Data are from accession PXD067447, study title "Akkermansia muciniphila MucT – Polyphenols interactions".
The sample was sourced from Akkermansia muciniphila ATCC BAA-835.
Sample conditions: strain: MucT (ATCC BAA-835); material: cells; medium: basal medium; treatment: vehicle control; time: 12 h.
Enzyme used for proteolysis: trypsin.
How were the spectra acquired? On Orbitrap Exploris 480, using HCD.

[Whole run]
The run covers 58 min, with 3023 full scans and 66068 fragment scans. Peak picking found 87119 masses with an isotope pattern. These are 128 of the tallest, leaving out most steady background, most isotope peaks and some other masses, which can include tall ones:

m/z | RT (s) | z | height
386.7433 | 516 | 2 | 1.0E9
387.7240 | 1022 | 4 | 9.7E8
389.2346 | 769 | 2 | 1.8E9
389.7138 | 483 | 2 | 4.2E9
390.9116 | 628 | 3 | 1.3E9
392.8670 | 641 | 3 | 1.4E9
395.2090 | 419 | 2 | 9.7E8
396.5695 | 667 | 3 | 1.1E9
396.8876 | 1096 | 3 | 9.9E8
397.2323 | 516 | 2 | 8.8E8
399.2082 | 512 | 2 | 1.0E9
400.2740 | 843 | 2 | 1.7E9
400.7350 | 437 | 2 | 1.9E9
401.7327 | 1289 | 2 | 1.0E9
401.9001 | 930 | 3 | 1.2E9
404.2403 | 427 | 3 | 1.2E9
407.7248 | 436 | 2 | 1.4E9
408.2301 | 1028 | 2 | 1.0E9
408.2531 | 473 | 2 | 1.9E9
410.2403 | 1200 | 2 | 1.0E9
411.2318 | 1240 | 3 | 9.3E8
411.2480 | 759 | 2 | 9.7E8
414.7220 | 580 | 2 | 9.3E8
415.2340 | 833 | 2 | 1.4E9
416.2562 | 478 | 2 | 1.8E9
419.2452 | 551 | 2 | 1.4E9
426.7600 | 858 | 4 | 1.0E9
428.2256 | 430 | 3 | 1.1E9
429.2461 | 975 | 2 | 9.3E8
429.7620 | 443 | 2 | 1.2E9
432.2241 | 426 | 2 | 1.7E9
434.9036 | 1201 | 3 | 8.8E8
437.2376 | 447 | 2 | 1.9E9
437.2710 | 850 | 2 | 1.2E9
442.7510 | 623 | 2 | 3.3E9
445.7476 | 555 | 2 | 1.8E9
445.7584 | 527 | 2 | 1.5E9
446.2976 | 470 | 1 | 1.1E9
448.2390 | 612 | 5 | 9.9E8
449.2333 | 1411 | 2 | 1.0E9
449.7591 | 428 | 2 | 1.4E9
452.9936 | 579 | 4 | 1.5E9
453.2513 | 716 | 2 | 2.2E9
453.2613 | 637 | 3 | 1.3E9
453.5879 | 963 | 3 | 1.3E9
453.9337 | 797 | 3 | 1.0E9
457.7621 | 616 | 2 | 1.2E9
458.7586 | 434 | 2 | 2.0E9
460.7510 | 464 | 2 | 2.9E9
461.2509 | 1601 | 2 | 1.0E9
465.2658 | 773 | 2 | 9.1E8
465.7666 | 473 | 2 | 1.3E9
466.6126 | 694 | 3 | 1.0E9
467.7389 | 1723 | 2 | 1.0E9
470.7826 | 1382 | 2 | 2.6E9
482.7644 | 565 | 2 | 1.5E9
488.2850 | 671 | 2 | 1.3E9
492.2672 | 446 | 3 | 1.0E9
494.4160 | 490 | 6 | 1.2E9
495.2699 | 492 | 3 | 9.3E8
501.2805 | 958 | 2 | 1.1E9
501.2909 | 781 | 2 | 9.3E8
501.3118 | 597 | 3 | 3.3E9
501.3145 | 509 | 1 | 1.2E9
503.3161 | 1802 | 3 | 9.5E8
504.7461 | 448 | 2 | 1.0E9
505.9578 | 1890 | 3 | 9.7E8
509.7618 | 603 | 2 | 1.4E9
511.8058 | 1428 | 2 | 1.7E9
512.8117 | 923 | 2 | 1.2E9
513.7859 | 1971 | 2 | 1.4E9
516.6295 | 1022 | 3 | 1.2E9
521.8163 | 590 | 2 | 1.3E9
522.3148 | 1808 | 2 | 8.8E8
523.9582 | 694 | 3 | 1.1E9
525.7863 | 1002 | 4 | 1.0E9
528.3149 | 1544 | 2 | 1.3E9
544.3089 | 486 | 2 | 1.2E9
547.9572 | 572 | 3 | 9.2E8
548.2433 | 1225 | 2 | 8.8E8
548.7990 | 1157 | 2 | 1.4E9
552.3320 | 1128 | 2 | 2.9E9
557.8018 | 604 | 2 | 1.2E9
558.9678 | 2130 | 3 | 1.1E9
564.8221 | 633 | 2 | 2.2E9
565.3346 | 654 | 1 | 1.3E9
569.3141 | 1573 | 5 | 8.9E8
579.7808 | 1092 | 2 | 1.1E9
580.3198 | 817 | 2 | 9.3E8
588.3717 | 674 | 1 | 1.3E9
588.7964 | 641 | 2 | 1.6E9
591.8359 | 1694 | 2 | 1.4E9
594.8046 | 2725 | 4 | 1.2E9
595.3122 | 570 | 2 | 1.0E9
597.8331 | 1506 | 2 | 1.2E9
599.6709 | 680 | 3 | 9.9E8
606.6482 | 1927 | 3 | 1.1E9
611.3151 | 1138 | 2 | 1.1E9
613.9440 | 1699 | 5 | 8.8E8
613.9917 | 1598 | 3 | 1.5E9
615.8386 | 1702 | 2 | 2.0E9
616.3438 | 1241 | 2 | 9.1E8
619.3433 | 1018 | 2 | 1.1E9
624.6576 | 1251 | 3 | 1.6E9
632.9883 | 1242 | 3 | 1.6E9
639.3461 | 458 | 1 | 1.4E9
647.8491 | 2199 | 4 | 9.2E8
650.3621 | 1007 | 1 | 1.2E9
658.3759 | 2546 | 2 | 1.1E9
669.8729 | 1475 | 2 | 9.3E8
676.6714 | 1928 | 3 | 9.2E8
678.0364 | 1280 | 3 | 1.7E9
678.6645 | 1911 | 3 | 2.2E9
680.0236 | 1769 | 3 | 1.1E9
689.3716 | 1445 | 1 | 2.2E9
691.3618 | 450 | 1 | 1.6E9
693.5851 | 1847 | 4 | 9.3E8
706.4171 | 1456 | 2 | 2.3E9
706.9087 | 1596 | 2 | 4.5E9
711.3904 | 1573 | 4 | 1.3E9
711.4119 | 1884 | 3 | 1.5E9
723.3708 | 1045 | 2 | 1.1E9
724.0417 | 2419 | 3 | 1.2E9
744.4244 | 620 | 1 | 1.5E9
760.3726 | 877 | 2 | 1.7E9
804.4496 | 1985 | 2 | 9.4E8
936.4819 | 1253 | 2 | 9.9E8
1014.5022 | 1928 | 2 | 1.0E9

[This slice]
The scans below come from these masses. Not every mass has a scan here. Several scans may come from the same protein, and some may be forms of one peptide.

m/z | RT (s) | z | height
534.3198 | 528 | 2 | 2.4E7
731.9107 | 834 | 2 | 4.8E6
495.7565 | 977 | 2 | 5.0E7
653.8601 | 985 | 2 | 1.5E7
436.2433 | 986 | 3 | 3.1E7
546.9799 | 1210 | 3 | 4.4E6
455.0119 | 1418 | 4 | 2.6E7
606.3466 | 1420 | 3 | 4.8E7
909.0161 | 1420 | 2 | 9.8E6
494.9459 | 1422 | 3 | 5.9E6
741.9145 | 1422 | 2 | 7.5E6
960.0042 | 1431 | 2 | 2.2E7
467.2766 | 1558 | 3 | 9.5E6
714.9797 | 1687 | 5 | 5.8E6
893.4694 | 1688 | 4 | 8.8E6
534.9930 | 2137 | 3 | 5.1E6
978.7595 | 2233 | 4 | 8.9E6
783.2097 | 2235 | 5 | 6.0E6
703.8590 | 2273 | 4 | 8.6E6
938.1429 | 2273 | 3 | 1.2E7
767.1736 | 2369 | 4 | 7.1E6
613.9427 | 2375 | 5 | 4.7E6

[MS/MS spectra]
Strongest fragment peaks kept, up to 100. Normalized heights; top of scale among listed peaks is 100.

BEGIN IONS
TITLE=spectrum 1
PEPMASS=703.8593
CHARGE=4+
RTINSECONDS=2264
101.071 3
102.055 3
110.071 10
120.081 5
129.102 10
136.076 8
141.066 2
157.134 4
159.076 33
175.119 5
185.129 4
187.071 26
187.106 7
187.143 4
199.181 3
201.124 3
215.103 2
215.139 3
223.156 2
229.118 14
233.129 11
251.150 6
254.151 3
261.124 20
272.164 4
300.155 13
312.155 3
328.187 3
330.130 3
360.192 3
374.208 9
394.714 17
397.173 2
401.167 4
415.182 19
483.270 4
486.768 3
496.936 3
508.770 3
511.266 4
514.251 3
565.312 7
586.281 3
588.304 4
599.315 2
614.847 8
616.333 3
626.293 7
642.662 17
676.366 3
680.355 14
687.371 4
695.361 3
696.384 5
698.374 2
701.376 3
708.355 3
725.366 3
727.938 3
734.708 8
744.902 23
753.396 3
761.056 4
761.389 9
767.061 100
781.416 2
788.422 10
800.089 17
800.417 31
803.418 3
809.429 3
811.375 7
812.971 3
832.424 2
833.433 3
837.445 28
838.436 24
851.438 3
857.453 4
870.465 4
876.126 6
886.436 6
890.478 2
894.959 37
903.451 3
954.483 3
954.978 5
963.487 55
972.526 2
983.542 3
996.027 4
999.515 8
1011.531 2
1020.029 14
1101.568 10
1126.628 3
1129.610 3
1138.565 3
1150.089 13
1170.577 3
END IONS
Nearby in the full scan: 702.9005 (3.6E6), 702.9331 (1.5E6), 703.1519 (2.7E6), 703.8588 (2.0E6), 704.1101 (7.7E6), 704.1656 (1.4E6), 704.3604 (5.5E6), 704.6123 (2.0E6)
Likeliest peptide: DAIDVPYLHDGQPYVLIDTAGMRPR - 99%
From: GTPase Der (der, B2UMV5)
Assignments: 175.119 y1 +R | 187.106 y4^3+ +MRP | 616.333 y5 +G | 687.371 y6 +A | 788.422 y7 +T | 394.714 y7^2+ | 903.451 y8 +D | 508.770 y9^2+ +I | 1129.610 y10 +L | 565.312 y10^2+ | 614.847 y11^2+ +V | 696.384 y12^2+ +Y | 744.902 y13^2+ +P | 496.936 y13^3+ | 837.445 y15^2+ +GQ | 894.959 y16^2+ +D | 963.487 y17^2+ +H | 642.662 y17^3+ | 1020.029 y18^2+ +L | 680.355 y18^3+ | 1101.568 y19^2+ +Y | 734.708 y19^3+ | 1150.089 y20^2+ +P | 767.061 y20^3+ | 800.089 y21^3+ +V | 838.436 y22^3+ +D | 876.126 y23^3+ +I | 187.071 b2 +DA | 300.155 b3 +I | 415.182 b4 +D | 514.251 b5 +V | 599.315 y5-NH3 | 999.515 y9-NH3 | 800.417 y14-NH3^2+ | 954.483 y17-H2O^2+ | 954.978 y17-NH3^2+ | 397.173 b4-H2O | 159.076 a2 | 272.164 a3 | 157.134 int(AI-CO) | 185.129 int(AI) | 201.124 int(ID-CO) | 215.103 int(DV) | 223.156 int(LH-CO) | 229.118 int(ID) | 233.129 int(PY-CO) | 251.150 int(LH) | 261.124 int(PY) | 312.155 int(DVP) | 328.187 int(IDV) | 360.192 int(VPY) | 374.208 int(PYL) | 511.266 int(PYLH) | 626.293 int(PYLHD) | 101.071 Imm-Q | 110.071 Imm-H | 136.076 Imm-Y

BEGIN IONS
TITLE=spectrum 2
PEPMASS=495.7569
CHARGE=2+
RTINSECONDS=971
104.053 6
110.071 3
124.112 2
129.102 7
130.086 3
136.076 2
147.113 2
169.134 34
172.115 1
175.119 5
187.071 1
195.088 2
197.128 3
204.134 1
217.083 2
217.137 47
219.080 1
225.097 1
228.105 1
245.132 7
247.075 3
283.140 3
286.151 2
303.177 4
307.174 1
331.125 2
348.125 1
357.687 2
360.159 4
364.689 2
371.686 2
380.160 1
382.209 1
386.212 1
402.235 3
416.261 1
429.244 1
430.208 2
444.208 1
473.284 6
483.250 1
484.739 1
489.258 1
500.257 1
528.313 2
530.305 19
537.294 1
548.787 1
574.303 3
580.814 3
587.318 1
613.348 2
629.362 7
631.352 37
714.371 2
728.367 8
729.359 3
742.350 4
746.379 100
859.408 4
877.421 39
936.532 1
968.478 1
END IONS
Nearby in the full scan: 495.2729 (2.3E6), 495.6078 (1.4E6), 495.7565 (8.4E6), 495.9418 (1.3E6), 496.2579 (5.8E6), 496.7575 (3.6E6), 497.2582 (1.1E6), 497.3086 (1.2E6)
Likeliest peptide: IMDTGGIGAR - 50%; else LMDTGGIGAR - 50%
From: GTPase Der (der, B2UMV5)
Assignments, assuming the first: 175.119 y1 +R | 303.177 y3 +GA | 416.261 y4 +I | 473.284 y5 +G | 530.305 y6 +G | 631.352 y7 +T | 746.379 y8 +D | 877.421 y9 +M | 245.132 b2 +IM | 360.159 b3 +D | 286.151 y3-NH3 | 613.348 y7-H2O | 307.174 y7-H2O^2+ | 728.367 y8-H2O | 729.359 y8-NH3 | 364.689 y8-H2O^2+ | 859.408 y9-H2O | 430.208 y9-H2O^2+ | 217.137 a2 | 217.083 int(DT) | 219.080 int(MD-CO) | 247.075 int(MD) | 331.125 int(DTGG) | 348.125 int(MDT) | 104.053 Imm-M

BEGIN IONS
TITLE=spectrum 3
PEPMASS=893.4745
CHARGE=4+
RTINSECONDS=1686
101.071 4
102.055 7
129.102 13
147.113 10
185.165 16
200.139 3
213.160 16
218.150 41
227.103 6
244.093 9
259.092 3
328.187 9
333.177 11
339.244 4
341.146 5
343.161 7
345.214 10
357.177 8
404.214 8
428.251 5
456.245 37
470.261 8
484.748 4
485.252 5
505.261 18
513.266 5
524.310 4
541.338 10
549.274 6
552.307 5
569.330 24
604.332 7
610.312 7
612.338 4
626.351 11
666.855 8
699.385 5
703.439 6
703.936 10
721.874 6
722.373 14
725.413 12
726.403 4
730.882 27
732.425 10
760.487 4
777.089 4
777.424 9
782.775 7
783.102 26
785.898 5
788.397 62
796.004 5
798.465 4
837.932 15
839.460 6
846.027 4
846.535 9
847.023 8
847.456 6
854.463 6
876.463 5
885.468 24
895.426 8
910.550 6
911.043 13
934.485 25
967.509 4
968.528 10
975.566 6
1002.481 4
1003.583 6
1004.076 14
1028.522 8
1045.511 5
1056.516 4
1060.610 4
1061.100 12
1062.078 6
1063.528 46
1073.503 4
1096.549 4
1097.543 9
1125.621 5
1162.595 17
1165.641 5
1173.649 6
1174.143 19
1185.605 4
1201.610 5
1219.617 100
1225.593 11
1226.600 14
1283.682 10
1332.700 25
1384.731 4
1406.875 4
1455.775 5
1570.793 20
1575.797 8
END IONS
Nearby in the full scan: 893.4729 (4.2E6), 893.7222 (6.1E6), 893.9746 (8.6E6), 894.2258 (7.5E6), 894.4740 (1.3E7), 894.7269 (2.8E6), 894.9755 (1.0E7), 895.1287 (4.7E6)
Likeliest peptide: GAPLKEELEEEPENGEETALPIKVAVVGRPNAGK - 90%
From: GTPase Der (der, B2UMV5)
Assignments: 147.113 y1 +K | 699.385 y7 | 798.465 y8 +V | 703.439 y14^2+ | 846.027 y17^2+ +TAL | 910.550 y18^2+ +E | 1003.583 y20^2+ +GE | 1060.610 y21^2+ +N | 1173.649 y23^2+ +PE | 782.775 y23^3+ | 967.509 b9 | 1096.549 b10 +E | 1225.593 b11 +E | 129.102 y1-H2O | 101.071 a2 | 102.055 Imm-E | 703.936 y14^2+ iso1 | 1226.600 b11 iso1

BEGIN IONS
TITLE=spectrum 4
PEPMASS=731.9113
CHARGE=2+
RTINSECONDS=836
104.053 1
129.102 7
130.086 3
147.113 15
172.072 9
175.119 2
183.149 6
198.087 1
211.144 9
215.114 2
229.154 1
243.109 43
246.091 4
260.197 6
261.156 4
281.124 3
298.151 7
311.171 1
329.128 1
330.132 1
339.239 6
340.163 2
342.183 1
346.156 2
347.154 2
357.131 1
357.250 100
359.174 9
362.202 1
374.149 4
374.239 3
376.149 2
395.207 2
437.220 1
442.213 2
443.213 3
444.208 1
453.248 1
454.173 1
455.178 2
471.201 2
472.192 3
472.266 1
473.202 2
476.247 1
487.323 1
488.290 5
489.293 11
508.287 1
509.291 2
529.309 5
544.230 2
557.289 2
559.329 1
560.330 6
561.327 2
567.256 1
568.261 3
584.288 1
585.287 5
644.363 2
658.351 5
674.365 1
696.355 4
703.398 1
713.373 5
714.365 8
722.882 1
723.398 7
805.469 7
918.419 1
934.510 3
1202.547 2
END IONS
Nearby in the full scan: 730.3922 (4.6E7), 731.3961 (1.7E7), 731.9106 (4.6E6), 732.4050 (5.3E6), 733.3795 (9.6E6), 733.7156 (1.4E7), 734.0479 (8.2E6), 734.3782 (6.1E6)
Likeliest peptide: RIAIVHDEPGVTR - 60%
From: GTPase Der (der, B2UMV5), if the peptide is right
Assignments: 175.119 y1 +R | 529.309 y5 | 658.351 y6 +E | 805.469 b7 | 934.510 b8 +E | 723.398 parent-NH3^2+

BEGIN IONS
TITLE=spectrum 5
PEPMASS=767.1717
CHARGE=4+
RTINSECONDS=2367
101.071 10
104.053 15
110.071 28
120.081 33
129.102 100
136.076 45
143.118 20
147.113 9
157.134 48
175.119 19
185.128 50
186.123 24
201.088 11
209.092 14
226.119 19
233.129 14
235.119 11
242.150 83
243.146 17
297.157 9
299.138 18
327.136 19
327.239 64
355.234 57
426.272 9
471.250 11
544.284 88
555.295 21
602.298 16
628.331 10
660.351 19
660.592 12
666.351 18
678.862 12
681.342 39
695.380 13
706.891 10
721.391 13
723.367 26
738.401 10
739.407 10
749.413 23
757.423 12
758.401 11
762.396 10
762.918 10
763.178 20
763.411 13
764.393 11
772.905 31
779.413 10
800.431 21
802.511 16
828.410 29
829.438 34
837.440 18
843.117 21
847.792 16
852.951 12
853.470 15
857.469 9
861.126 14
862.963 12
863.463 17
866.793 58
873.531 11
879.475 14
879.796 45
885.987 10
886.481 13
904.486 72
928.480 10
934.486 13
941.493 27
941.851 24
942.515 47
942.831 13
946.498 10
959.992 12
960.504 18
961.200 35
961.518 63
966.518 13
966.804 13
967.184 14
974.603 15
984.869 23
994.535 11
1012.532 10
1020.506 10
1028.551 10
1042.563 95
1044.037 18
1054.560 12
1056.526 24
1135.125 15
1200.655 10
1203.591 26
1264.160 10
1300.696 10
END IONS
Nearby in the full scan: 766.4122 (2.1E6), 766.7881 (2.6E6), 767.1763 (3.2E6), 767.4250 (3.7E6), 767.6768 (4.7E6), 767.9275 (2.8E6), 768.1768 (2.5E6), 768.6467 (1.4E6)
Likeliest peptide: IAGIIAEEGKPCIIIVNKFDLFHPNASR - 99%
From: GTPase Der (der, B2UMV5)
Assignments: 175.119 y1 +R | 544.284 y5 | 681.342 y6 +H | 828.410 y7 +F | 941.493 y8 +L | 471.250 y8^2+ | 1056.526 y9 +D | 1203.591 y10 +F | 602.298 y10^2+ | 666.351 y11^2+ +K | 723.367 y12^2+ +N | 772.905 y13^2+ +V | 829.438 y14^2+ +I | 885.987 y15^2+ +I | 942.515 y16^2+ +I | 1042.563 y18^2+ +PC | 695.380 y18^3+ | 1135.125 y20^2+ +GK | 1264.160 y22^2+ +EE | 843.117 y22^3+ | 866.793 y23^3+ +A | 904.486 y24^3+ +I | 706.891 y25^4+ +I | 961.200 y26^3+ +G | 984.869 y27^3+ +A | 185.128 b2 +IA | 242.150 b3 +G | 355.234 b4 +I | 764.393 y13-NH3^2+ | 1054.560 b20-NH3^2+ | 157.134 a2 | 327.239 a4 | 762.918 parent-NH3^4+ | 186.123 int(GK) | 201.088 int(AE) | 235.119 int(HP) | 243.146 int(NK) | 110.071 Imm-H | 120.081 Imm-F

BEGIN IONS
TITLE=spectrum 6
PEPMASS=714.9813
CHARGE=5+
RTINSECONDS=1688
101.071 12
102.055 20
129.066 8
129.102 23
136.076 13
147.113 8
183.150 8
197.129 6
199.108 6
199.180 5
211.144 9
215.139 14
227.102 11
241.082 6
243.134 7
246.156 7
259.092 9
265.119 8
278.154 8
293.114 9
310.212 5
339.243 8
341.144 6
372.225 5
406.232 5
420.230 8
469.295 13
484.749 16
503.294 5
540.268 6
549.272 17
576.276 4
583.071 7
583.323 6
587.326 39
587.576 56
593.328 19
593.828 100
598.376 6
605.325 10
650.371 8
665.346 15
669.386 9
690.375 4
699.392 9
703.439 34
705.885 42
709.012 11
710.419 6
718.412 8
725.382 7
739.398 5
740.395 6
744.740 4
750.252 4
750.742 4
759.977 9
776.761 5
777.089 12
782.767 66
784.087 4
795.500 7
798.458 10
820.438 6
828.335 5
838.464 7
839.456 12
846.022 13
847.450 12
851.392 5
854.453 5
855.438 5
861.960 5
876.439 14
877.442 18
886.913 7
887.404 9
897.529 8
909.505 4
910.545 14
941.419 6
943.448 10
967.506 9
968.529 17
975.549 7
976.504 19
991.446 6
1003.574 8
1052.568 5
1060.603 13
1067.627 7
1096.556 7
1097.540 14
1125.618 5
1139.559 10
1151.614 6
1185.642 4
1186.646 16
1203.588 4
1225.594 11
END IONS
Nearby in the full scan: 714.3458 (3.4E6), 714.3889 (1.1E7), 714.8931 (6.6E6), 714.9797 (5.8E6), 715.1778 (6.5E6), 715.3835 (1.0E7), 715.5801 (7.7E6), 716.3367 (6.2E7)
Same neutral mass as scan 3, at another charge and at about the same time. Shared peaks include that scan's y7, y8, y14^2+, y17^2+, y18^2+, y20^2+, y21^2+ and y23^3+.
Likeliest peptide: GAPLKEELEEEPENGEETALPIKVAVVGRPNAGK - 99%
From: GTPase Der (der, B2UMV5)
Assignments: 147.113 y1 +K | 699.392 y7 | 798.458 y8 +V | 897.529 y9 +V | 1067.627 y11 +VA | 598.376 y12^2+ +K | 703.439 y14^2+ +PI | 469.295 y14^3+ | 759.977 y15^2+ +L | 795.500 y16^2+ +A | 846.022 y17^2+ +T | 910.545 y18^2+ +E | 650.371 y19^3+ +E | 1003.574 y20^2+ +G | 669.386 y20^3+ | 1060.603 y21^2+ +N | 782.767 y23^3+ +PE | 129.066 b2 +GA | 725.382 b7 | 838.464 b8 +L | 967.506 b9 +E | 1096.556 b10 +E | 1225.594 b11 +E | 991.446 b18^2+ | 129.102 y1-H2O | 540.268 b10-NH3^2+ | 101.071 a2 | 341.144 int(PEN) | 102.055 Imm-E

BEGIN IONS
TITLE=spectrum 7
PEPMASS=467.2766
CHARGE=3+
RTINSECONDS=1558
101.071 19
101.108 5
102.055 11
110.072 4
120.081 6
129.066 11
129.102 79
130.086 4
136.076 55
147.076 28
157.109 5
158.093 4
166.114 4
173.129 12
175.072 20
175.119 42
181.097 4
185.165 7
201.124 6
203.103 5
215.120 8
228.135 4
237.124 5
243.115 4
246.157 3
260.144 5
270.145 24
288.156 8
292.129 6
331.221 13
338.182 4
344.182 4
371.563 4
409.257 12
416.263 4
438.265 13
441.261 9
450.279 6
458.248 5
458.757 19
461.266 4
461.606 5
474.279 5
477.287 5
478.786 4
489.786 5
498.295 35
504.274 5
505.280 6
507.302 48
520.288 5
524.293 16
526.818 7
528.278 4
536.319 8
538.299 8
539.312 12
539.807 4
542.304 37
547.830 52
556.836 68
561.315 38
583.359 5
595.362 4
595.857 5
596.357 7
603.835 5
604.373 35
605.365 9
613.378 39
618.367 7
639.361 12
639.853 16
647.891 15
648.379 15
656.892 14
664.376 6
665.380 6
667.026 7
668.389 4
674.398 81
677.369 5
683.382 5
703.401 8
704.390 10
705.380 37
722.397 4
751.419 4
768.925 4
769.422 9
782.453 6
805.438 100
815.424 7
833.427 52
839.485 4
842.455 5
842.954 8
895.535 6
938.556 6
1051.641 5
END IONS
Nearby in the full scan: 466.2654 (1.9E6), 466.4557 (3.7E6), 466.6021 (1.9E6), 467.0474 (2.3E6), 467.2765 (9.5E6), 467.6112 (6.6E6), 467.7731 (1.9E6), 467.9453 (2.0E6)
Likeliest peptide: SSLVNAILRDRR - 99%
From: GTPase Der (der, B2UMV5)
Assignments: 175.119 y1 +R | 331.221 y2 +R | 166.114 y2^2+ | 450.279 y7^2+ | 507.302 y8^2+ +N | 556.836 y9^2+ +V | 371.563 y9^3+ | 613.378 y10^2+ +L | 409.257 y10^3+ | 656.892 y11^2+ +S | 438.265 y11^3+ | 175.072 b2 +SS | 288.156 b3 +L | 157.109 y1-H2O | 158.093 y1-NH3 | 498.295 y8-H2O^2+ | 547.830 y9-H2O^2+ | 604.373 y10-H2O^2+ | 647.891 y11-H2O^2+ | 648.379 y11-NH3^2+ | 270.145 b3-H2O | 147.076 a2 | 461.606 parent-NH3^3+
Further peaks fit a co-eluting peptide: KMISWLR, charge 2, m/z 467.27; its peaks: 260.144 b2 | 474.279 y3 | 561.315 y4 | 674.398 y5 | 805.438 y6

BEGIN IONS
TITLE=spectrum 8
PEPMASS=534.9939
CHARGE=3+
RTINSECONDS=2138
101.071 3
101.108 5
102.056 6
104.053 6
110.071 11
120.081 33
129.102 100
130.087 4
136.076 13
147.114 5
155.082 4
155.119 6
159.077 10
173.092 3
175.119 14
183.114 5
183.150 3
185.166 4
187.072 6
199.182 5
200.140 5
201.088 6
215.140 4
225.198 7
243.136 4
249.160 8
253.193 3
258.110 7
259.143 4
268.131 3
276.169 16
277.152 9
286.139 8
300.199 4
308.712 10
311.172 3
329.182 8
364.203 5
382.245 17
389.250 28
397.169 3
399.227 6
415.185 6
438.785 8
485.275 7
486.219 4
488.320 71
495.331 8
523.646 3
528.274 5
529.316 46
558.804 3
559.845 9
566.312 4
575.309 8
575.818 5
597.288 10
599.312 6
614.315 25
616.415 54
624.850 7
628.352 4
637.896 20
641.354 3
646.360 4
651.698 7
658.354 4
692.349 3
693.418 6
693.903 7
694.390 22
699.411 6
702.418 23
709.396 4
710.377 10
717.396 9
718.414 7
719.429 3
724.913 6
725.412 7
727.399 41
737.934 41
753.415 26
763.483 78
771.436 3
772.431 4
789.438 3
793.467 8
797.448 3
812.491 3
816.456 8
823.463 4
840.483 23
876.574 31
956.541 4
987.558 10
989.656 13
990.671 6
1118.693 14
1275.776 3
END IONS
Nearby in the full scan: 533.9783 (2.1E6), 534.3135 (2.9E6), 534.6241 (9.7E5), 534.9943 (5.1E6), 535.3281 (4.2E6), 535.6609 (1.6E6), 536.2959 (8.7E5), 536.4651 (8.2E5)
Likeliest peptide: KAEGVEIIFKVITR - 99%
From: GTPase Der (der, B2UMV5)
Assignments: 175.119 y1 +R | 276.169 y2 +T | 389.250 y3 +I | 488.320 y4 +V | 616.415 y5 +K | 308.712 y5^2+ | 763.483 y6 +F | 382.245 y6^2+ | 876.574 y7 +I | 438.785 y7^2+ | 989.656 y8 +I | 495.331 y8^2+ | 1118.693 y9 +E | 559.845 y9^2+ | 637.896 y11^2+ +GV | 702.418 y12^2+ +E | 737.934 y13^2+ +A | 200.140 b2 +KA | 329.182 b3 +E | 485.275 b5 +GV | 614.315 b6 +E | 727.399 b7 +I | 364.203 b7^2+ | 840.483 b8 +I | 987.558 b9 +F | 259.143 y2-NH3 | 300.199 y5-NH3^2+ | 693.418 y12-H2O^2+ | 693.903 y12-NH3^2+ | 183.114 b2-NH3 | 311.172 b3-H2O | 597.288 b6-NH3 | 709.396 b7-H2O | 710.377 b7-NH3 | 823.463 b8-NH3 | 101.108 a1 | 812.491 a8 | 529.316 parent-NH3^3+ | 159.077 int(EG-CO) | 173.092 int(AE-CO) | 187.072 int(EG) | 201.088 int(AE) | 215.140 int(IT) | 243.136 int(EI) | 258.110 int(AEG) | 268.131 int(EGV-H2O) | 286.139 int(EGV) | 399.227 int(GVEI) | 415.185 int(EGVE) | 102.056 Imm-E | 120.081 Imm-F

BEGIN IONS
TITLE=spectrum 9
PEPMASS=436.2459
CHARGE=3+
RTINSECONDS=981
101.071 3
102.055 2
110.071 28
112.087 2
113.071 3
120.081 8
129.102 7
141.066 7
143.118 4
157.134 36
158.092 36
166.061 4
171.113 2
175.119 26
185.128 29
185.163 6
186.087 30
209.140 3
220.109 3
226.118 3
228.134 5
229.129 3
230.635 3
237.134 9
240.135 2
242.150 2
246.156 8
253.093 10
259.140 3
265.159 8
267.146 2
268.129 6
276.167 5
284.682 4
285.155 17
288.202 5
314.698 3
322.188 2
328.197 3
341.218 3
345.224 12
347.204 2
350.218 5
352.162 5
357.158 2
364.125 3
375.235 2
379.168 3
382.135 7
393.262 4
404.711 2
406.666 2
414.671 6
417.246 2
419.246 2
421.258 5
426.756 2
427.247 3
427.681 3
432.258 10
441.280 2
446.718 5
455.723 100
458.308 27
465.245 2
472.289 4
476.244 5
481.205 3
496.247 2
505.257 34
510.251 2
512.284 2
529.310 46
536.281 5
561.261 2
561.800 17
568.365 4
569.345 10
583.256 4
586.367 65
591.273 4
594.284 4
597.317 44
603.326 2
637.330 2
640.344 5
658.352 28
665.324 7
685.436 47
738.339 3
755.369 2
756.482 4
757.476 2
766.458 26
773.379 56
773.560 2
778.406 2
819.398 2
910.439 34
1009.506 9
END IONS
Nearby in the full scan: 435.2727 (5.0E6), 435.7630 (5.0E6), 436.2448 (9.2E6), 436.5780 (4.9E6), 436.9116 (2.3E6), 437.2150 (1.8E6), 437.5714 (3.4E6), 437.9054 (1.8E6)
Likeliest peptide: IAIVHDEPGVTR - 90%
From: GTPase Der (der, B2UMV5)
Assignments: 175.119 y1 +R | 276.167 y2 +T | 375.235 y3 +V | 432.258 y4 +G | 529.310 y5 +P | 265.159 y5^2+ | 658.352 y6 +E | 773.379 y7 +D | 910.439 y8 +H | 455.723 y8^2+ | 1009.506 y9 +V | 505.257 y9^2+ | 561.800 y10^2+ +I | 597.317 y11^2+ +A | 185.128 b2 +IA | 778.406 b7 | 158.092 y1-NH3 | 259.140 y2-NH3 | 512.284 y5-NH3 | 640.344 y6-H2O | 755.369 y7-H2O | 446.718 y8-H2O^2+ | 496.247 y9-H2O^2+ | 157.134 a2 | 209.140 int(VH-CO) | 237.134 int(VH) | 253.093 int(HD) | 350.218 int(IVH) | 352.162 int(VHD) | 364.125 int(HDE-H2O) | 382.135 int(HDE) | 421.258 int(AIVH) | 465.245 int(IVHD) | 481.205 int(VHDE) | 102.055 Imm-E | 110.071 Imm-H | 112.087 Imm-R-NH3

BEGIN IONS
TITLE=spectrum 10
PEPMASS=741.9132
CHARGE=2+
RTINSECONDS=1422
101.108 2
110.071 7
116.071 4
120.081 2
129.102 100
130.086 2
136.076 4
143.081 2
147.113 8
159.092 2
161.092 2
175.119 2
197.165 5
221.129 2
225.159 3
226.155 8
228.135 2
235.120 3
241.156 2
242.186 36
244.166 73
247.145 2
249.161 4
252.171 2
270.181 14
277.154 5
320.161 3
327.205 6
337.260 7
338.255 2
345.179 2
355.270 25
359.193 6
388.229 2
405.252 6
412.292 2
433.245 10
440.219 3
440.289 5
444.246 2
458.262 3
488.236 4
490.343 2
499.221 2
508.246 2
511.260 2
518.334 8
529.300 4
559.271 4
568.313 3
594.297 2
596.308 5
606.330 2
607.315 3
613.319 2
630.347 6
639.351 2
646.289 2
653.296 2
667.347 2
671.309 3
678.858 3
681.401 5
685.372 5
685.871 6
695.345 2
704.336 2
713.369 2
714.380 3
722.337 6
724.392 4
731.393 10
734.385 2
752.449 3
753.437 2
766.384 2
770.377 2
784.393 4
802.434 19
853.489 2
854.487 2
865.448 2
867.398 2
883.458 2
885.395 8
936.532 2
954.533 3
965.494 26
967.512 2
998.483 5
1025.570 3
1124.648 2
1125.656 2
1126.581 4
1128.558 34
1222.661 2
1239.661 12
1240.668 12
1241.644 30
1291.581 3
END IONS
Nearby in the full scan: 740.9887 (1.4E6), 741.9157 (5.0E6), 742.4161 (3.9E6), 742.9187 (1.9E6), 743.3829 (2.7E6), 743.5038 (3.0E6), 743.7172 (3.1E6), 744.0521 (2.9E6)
Likeliest peptide: LKIYYATTAVDPK - 99%
From: GTPase Der (der, B2UMV5)
Assignments: 147.113 y1 +K | 244.166 y2 +P | 359.193 y3 +D | 458.262 y4 +V | 529.300 y5 +A | 630.347 y6 +T | 731.393 y7 +T | 802.434 y8 +A | 965.494 y9 +Y | 1128.558 y10 +Y | 1241.644 y11 +I | 685.372 y12^2+ +K | 242.186 b2 +LK | 355.270 b3 +I | 518.334 b4 +Y | 681.401 b5 +Y | 853.489 b7 +AT | 954.533 b8 +T | 1025.570 b9 +A | 1239.661 b11 +VD | 129.102 y1-H2O | 130.086 y1-NH3 | 226.155 y2-H2O | 613.319 y6-NH3 | 225.159 b2-NH3 | 337.260 b3-H2O | 490.343 a4 | 249.161 int(IY-CO) | 277.154 int(IY) | 345.179 int(ATTA) | 405.252 int(KIY) | 440.219 int(IYY) | 499.221 int(YYAT) | 568.313 int(KIYY) | 101.108 Imm-K | 136.076 Imm-Y | 685.871 y12^2+ iso1 | 854.487 b7 iso1 | 1240.668 b11 iso1

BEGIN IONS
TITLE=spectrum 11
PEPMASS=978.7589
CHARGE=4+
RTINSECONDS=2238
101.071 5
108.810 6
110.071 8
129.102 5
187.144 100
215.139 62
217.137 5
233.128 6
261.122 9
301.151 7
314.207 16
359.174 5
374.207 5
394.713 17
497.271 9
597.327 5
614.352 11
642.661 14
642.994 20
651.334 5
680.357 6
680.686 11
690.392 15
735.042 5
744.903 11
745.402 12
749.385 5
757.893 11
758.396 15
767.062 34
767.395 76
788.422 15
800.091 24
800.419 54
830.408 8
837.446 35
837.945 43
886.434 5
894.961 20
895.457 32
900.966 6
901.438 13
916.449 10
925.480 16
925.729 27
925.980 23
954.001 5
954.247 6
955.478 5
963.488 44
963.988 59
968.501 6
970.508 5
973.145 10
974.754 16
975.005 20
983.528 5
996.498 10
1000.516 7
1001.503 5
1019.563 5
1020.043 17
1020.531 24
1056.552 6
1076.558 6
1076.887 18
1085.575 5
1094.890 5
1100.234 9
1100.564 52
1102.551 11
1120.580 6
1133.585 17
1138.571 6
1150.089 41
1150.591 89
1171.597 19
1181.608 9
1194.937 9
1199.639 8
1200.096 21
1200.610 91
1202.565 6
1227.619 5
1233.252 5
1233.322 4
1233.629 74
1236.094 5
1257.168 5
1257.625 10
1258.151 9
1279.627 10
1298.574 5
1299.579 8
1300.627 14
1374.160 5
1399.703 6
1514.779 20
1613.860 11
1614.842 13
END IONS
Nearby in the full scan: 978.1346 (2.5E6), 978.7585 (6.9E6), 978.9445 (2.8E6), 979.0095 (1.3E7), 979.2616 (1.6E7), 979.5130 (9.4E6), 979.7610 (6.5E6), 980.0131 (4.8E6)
Against scan 1, this peptide measures about 1099.60 Da heavier. Recurring here: that scan's y16^2+, y17^2+, y17^3+, y18^2+, y18^3+, y20^2+, y20^3+ and y21^3+. Shifted by that mass: scan 1's b4 to 1514.779 (b15 here), b5 to 1613.860 (b16 here).
Likeliest peptide: TIVSNVAGTTRDAIDVPYLHDGQPYVLIDTAGMRPR - 90%
From: GTPase Der (der, B2UMV5)
Assignments: 788.422 y7 | 394.713 y7^2+ | 744.903 y13^2+ | 837.446 y15^2+ +GQ | 894.961 y16^2+ +D | 963.488 y17^2+ +H | 642.661 y17^3+ | 1020.043 y18^2+ +L | 680.357 y18^3+ | 1150.089 y20^2+ +PY | 767.062 y20^3+ | 1199.639 y21^2+ +V | 800.091 y21^3+ | 1076.558 y29^3+ | 1100.234 y30^3+ +A | 215.139 b2 +TI | 314.207 b3 +V | 614.352 b6 +SNV | 1514.779 b15 | 757.893 b15^2+ | 1613.860 b16 +V | 895.457 b25^3+ | 886.434 y8-NH3 | 800.419 y14-NH3^2+ | 497.271 b5-H2O | 597.327 b6-NH3 | 749.385 b15-NH3^2+ | 187.144 a2 | 301.151 int(VSN) | 374.207 int(PYL) | 101.071 Imm-Q | 110.071 Imm-H | 642.994 y17^3+ iso1 | 680.686 y18^3+ iso1 | 745.402 y13^2+ iso1 | 758.396 b15^2+ iso1 | 767.395 y20^3+ iso1 | 837.945 y15^2+ iso1 | 963.988 y17^2+ iso1 | 1076.887 y29^3+ iso1 | 1150.591 y20^2+ iso1

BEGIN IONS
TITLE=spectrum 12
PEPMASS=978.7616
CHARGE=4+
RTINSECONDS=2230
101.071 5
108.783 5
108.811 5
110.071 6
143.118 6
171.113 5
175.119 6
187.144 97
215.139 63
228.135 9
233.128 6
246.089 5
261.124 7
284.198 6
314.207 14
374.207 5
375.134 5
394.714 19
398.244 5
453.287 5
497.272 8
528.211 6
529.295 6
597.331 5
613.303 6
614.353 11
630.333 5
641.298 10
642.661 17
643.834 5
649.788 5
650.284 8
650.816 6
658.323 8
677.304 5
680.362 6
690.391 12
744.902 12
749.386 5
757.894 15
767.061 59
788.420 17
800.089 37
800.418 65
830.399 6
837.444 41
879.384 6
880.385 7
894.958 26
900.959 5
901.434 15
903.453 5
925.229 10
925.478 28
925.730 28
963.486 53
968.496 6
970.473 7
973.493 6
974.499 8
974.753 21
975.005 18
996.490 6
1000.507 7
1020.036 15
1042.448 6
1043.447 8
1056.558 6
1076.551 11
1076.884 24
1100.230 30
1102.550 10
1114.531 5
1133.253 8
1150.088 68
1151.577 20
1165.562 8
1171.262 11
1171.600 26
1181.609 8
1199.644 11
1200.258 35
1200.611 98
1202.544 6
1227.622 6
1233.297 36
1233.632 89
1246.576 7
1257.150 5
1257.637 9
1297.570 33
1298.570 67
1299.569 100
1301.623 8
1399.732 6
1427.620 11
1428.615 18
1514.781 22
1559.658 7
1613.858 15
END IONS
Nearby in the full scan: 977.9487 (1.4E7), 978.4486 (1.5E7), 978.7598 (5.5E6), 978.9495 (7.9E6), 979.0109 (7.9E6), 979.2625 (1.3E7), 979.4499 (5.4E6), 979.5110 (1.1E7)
Same precursor as scan 11 and at about the same time. The peaks in common include scan 11's y17^3+, y18^2+, y18^3+, y20^2+, y20^3+, y21^3+, y29^3+ and y30^3+.
Likeliest peptide: TIVSNVAGTTRDAIDVPYLHDGQPYVLIDTAGMRPR - 99%
From: GTPase Der (der, B2UMV5)
Assignments: 175.119 y1 +R | 788.420 y7 | 394.714 y7^2+ | 903.453 y8 +D | 744.902 y13^2+ | 837.444 y15^2+ +GQ | 894.958 y16^2+ +D | 963.486 y17^2+ +H | 642.661 y17^3+ | 1020.036 y18^2+ +L | 680.362 y18^3+ | 1150.088 y20^2+ +PY | 767.061 y20^3+ | 800.089 y21^3+ +V | 1257.150 y22^2+ +D | 1076.551 y29^3+ | 1100.230 y30^3+ +A | 1133.253 y31^3+ +V | 1171.262 y32^3+ +N | 1233.297 y34^3+ +VS | 925.229 y34^4+ | 215.139 b2 +TI | 314.207 b3 +V | 614.353 b6 +SNV | 643.834 b13^2+ | 1514.781 b15 +ID | 757.894 b15^2+ | 1613.858 b16 +V | 800.418 y14-NH3^2+ | 497.272 b5-H2O | 597.331 b6-NH3 | 749.386 b15-NH3^2+ | 187.144 a2 | 974.499 parent-NH3^4+ | 228.135 int(VAG) | 233.128 int(PY-CO) | 261.124 int(PY) | 374.207 int(PYL) | 101.071 Imm-Q | 110.071 Imm-H | 925.478 y34^4+ iso1 | 925.730 y34^4+ iso2 | 974.753 parent-NH3^4+ iso1 | 975.005 parent-NH3^4+ iso2 | 1076.884 y29^3+ iso1 | 1171.600 y32^3+ iso1 | 1233.632 y34^3+ iso1
Further peaks fit a co-eluting peptide: GILNMEPSAYAMCQAEAR, charge 2, m/z 977.95; its peaks: 171.113 b2 | 284.198 b3 | 658.323 b6 | 677.304 y6 | 879.384 y8 | 1042.448 y9 | 1297.570 y12

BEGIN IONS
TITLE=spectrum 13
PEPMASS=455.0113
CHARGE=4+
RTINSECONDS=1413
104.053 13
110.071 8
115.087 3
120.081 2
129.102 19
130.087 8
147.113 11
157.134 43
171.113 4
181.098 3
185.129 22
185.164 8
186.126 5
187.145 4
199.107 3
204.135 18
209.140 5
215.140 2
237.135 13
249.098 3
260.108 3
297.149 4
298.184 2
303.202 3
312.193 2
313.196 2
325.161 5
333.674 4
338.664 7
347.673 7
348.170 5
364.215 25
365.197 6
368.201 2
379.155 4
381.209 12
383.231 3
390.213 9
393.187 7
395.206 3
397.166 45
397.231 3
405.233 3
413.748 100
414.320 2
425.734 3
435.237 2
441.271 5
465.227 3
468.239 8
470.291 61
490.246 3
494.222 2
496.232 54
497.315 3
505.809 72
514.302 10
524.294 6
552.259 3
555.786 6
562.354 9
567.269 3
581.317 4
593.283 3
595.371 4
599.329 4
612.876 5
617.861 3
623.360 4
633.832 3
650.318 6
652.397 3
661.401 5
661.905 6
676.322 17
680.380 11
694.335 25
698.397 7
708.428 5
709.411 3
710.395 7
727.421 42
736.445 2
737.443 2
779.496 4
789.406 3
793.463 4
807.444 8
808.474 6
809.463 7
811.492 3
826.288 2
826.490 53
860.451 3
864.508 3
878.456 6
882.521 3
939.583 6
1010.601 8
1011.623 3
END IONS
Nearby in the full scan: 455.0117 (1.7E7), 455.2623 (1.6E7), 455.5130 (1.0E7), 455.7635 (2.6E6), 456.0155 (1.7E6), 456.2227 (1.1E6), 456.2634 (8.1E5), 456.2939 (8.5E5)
Likeliest peptide: MQHVPTIAIVGRPNVGK - 99%
From: GTPase Der (der, B2UMV5)
Assignments: 147.113 y1 +K | 204.135 y2 +G | 303.202 y3 +V | 514.302 y5 +PN | 727.421 y7 +GR | 364.215 y7^2+ | 826.490 y8 +V | 413.748 y8^2+ | 939.583 y9 +I | 470.291 y9^2+ | 505.809 y10^2+ +A | 562.354 y11^2+ +I | 612.876 y12^2+ +T | 661.401 y13^2+ +P | 441.271 y13^3+ | 260.108 b2 +MQ | 397.166 b3 +H | 496.232 b4 +V | 593.283 b5 +P | 297.149 b5^2+ | 694.335 b6 +T | 347.673 b6^2+ | 878.456 b8 +IA | 807.444 b15^2+ | 129.102 y1-H2O | 130.087 y1-NH3 | 186.126 y2-H2O | 710.395 y7-NH3 | 809.463 y8-NH3 | 405.233 y8-NH3^2+ | 652.397 y13-H2O^2+ | 379.155 b3-H2O | 676.322 b6-H2O | 338.664 b6-H2O^2+ | 789.406 b7-H2O | 395.206 b7-H2O^2+ | 860.451 b8-H2O | 468.239 a4 | 157.134 int(IA-CO) | 171.113 int(PT-CO) | 181.098 int(PT-H2O) | 185.129 int(IA) | 187.145 int(TI-CO) | 199.107 int(PT) | 209.140 int(HV-CO) | 215.140 int(TI) | 237.135 int(HV) | 312.193 int(PTI) | 313.196 int(VGR) | 383.231 int(PTIA) | 435.237 int(HVPT) | 104.053 Imm-M | 110.071 Imm-H | 661.905 y13^2+ iso1

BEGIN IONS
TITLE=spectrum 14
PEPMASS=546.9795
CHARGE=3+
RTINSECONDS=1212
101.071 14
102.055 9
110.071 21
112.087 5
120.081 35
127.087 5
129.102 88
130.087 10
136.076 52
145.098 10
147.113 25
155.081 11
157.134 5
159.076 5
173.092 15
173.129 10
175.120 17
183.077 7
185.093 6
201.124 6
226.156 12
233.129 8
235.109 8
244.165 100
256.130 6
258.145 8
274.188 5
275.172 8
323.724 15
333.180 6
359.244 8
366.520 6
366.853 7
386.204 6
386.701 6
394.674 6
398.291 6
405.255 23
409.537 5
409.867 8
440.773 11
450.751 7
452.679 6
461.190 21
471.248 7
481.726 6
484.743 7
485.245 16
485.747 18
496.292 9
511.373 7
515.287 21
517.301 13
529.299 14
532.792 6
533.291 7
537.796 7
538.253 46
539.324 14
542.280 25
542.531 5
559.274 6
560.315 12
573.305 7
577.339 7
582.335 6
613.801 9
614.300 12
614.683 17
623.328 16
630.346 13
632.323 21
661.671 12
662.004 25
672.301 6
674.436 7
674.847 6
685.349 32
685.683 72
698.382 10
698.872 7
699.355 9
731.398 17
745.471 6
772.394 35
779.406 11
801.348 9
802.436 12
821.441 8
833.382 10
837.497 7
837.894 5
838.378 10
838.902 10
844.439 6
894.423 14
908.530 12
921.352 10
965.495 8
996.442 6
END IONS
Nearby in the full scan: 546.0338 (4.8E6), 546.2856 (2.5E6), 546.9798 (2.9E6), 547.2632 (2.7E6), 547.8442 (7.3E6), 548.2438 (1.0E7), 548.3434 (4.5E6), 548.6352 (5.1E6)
Relative to scan 10, the neutral mass is about 156.10 Da heavier. The peaks in common include that scan's y1, y2, y5, y6, y7, y8 and y9. Moved by the same mass: that scan's b2 to 398.291 (b3 here), b3 to 511.373 (b4 here), b4 to 674.436 (b5 here), b5 to 837.497 (b6 here).
Likeliest peptide: RLKIYYATTAVDPK - 99%
From: GTPase Der (der, B2UMV5)
Assignments: 147.113 y1 +K | 244.165 y2 +P | 529.299 y5 +AVD | 630.346 y6 +T | 731.398 y7 +T | 802.436 y8 +A | 965.495 y9 +Y | 398.291 b3 +RLK | 511.373 b4 +I | 674.436 b5 +Y | 837.497 b6 +Y | 908.530 b7 +A | 698.382 b12^2+ | 129.102 y1-H2O | 130.087 y1-NH3 | 226.156 y2-H2O | 127.087 b2-NH3^2+ | 496.292 b8-H2O^2+ | 582.335 b10-H2O^2+ | 112.087 Imm-R-NH3 | 136.076 Imm-Y

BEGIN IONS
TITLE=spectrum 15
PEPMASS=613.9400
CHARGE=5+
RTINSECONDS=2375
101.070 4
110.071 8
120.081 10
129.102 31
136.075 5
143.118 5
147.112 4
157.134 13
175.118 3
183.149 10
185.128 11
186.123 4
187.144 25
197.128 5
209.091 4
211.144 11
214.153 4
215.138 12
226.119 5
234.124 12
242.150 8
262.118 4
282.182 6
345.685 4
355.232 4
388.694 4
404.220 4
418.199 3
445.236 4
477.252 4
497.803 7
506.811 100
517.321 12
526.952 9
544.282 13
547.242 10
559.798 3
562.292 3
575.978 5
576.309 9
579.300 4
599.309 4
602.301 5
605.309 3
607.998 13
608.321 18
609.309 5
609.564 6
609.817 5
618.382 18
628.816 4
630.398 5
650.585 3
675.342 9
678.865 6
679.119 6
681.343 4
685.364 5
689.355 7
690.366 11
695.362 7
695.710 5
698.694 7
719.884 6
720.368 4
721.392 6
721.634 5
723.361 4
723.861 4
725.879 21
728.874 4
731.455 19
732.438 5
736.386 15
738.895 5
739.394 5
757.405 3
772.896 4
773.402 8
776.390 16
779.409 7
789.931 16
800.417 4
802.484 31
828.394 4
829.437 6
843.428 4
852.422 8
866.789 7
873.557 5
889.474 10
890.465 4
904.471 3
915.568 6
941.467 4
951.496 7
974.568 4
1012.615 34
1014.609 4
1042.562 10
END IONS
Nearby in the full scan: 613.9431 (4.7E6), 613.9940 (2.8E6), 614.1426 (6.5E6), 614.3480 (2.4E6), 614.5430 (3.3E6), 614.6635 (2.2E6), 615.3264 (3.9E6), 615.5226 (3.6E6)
Same neutral mass as scan 5, at another charge and at about the same time. Recurring here: scan 5's y6, y10^2+, y12^2+, y13^2+, y14^2+, y18^2+, y23^3+ and y24^3+.
Likeliest peptide: IAGIIAEEGKPCIIIVNKFDLFHPNASR - 90%
From: GTPase Der (der, B2UMV5)
Assignments: 175.118 y1 +R | 544.282 y5 | 681.343 y6 +H | 602.301 y10^2+ | 723.361 y12^2+ +NK | 772.896 y13^2+ +V | 829.437 y14^2+ +I | 1042.562 y18^2+ | 695.362 y18^3+ | 866.789 y23^3+ | 904.471 y24^3+ +I | 185.128 b2 +IA | 242.150 b3 +G | 355.232 b4 +I | 157.134 a2 | 214.153 a3 | 110.071 Imm-H | 120.081 Imm-F | 723.861 y12^2+ iso1
Further peaks fit a co-eluting peptide: NFKAEVYVLTKEEGGR, charge 3, m/z 613.99; its peaks: 262.118 b2 | 547.242 y5 | 675.342 y6 | 689.355 b6 | 776.390 y7 | 852.422 b7 | 889.474 y8 | 951.496 b8

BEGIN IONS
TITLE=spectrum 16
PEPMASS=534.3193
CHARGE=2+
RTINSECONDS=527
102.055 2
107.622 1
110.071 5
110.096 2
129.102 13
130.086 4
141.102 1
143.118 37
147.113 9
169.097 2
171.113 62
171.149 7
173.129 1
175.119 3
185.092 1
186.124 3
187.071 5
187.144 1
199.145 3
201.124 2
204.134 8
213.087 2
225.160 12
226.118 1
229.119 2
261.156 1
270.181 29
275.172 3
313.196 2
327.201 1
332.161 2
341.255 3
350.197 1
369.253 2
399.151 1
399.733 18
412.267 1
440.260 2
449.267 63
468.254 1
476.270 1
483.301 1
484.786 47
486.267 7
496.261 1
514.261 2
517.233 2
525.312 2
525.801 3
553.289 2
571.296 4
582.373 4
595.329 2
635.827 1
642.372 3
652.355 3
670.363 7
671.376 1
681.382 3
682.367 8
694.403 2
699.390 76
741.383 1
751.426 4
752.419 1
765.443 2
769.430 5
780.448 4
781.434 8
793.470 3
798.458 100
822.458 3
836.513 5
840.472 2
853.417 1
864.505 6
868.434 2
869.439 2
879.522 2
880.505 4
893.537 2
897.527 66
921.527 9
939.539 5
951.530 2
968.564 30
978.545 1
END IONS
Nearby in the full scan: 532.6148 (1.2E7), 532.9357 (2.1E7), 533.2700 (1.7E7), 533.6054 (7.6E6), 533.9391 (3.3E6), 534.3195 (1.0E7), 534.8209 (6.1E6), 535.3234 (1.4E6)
Compared with scan 3, this peptide measures about 2503.24 Da lighter. The peaks in common include that scan's y1, y7 and y8.
Likeliest peptide: VAVVGRPNAGK - 99%
From: GTPase Der (der, B2UMV5)
Assignments: 147.113 y1 +K | 204.134 y2 +G | 275.172 y3 +A | 486.267 y5 +PN | 642.372 y6 +R | 699.390 y7 +G | 350.197 y7^2+ | 798.458 y8 +V | 399.733 y8^2+ | 897.527 y9 +V | 449.267 y9^2+ | 968.564 y10 +A | 484.786 y10^2+ | 171.113 b2 +VA | 270.181 b3 +V | 369.253 b4 +V | 582.373 b6 +GR | 793.470 b8 +PN | 864.505 b9 +A | 921.527 b10 +G | 129.102 y1-H2O | 130.086 y1-NH3 | 186.124 y2-H2O | 682.367 y7-NH3 | 781.434 y8-NH3 | 880.505 y9-NH3 | 951.530 y10-NH3 | 476.270 y10-NH3^2+ | 143.118 a2 | 341.255 a4 | 836.513 a9 | 893.537 a10 | 525.312 parent-H2O^2+ | 525.801 parent-NH3^2+ | 171.149 int(VV-CO) | 199.145 int(VV) | 313.196 int(VGR) | 327.201 int(AVVG) | 412.267 int(VVGR)

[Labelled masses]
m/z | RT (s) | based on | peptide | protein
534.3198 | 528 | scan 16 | VAVVGRPNAGK | der
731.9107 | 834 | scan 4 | RIAIVHDEPGVTR (uncertain) | der, if the peptide is right
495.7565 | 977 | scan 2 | IMDTGGIGAR (I or L uncertain) | der
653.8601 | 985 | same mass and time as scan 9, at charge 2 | IAIVHDEPGVTR | der
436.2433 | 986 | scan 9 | IAIVHDEPGVTR | der
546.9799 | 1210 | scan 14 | RLKIYYATTAVDPK | der
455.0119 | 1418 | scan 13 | MQHVPTIAIVGRPNVGK | der
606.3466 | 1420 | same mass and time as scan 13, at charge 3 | MQHVPTIAIVGRPNVGK | der
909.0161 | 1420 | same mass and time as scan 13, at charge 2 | MQHVPTIAIVGRPNVGK | der
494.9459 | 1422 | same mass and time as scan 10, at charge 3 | LKIYYATTAVDPK | der
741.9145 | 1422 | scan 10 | LKIYYATTAVDPK | der
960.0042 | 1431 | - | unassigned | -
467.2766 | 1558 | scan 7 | SSLVNAILRDRR | der
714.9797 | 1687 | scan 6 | GAPLKEELEEEPENGEETALPIKVAVVGRPNAGK | der
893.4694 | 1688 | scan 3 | GAPLKEELEEEPENGEETALPIKVAVVGRPNAGK | der
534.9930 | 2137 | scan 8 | KAEGVEIIFKVITR | der
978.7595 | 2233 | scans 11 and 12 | TIVSNVAGTTRDAIDVPYLHDGQPYVLIDTAGMRPR | der
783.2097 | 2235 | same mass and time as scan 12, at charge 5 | TIVSNVAGTTRDAIDVPYLHDGQPYVLIDTAGMRPR | der
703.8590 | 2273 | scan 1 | DAIDVPYLHDGQPYVLIDTAGMRPR | der
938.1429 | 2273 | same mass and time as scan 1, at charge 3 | DAIDVPYLHDGQPYVLIDTAGMRPR | der
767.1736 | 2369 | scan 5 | IAGIIAEEGKPCIIIVNKFDLFHPNASR | der
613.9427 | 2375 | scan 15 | IAGIIAEEGKPCIIIVNKFDLFHPNASR | der

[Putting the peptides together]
- Scans 1, 2, 3, 5, 6, 7, 8, 9, 10, 11, 12, 13, 14, 15 and 16: 12 peptides of GTPase Der (der, B2UMV5). These scans cover residues 1-17, 29-40, 56-65, 169-250, 292-319, 349-362 and 398-411 of its 464 residues. Scan 4 may belong here too.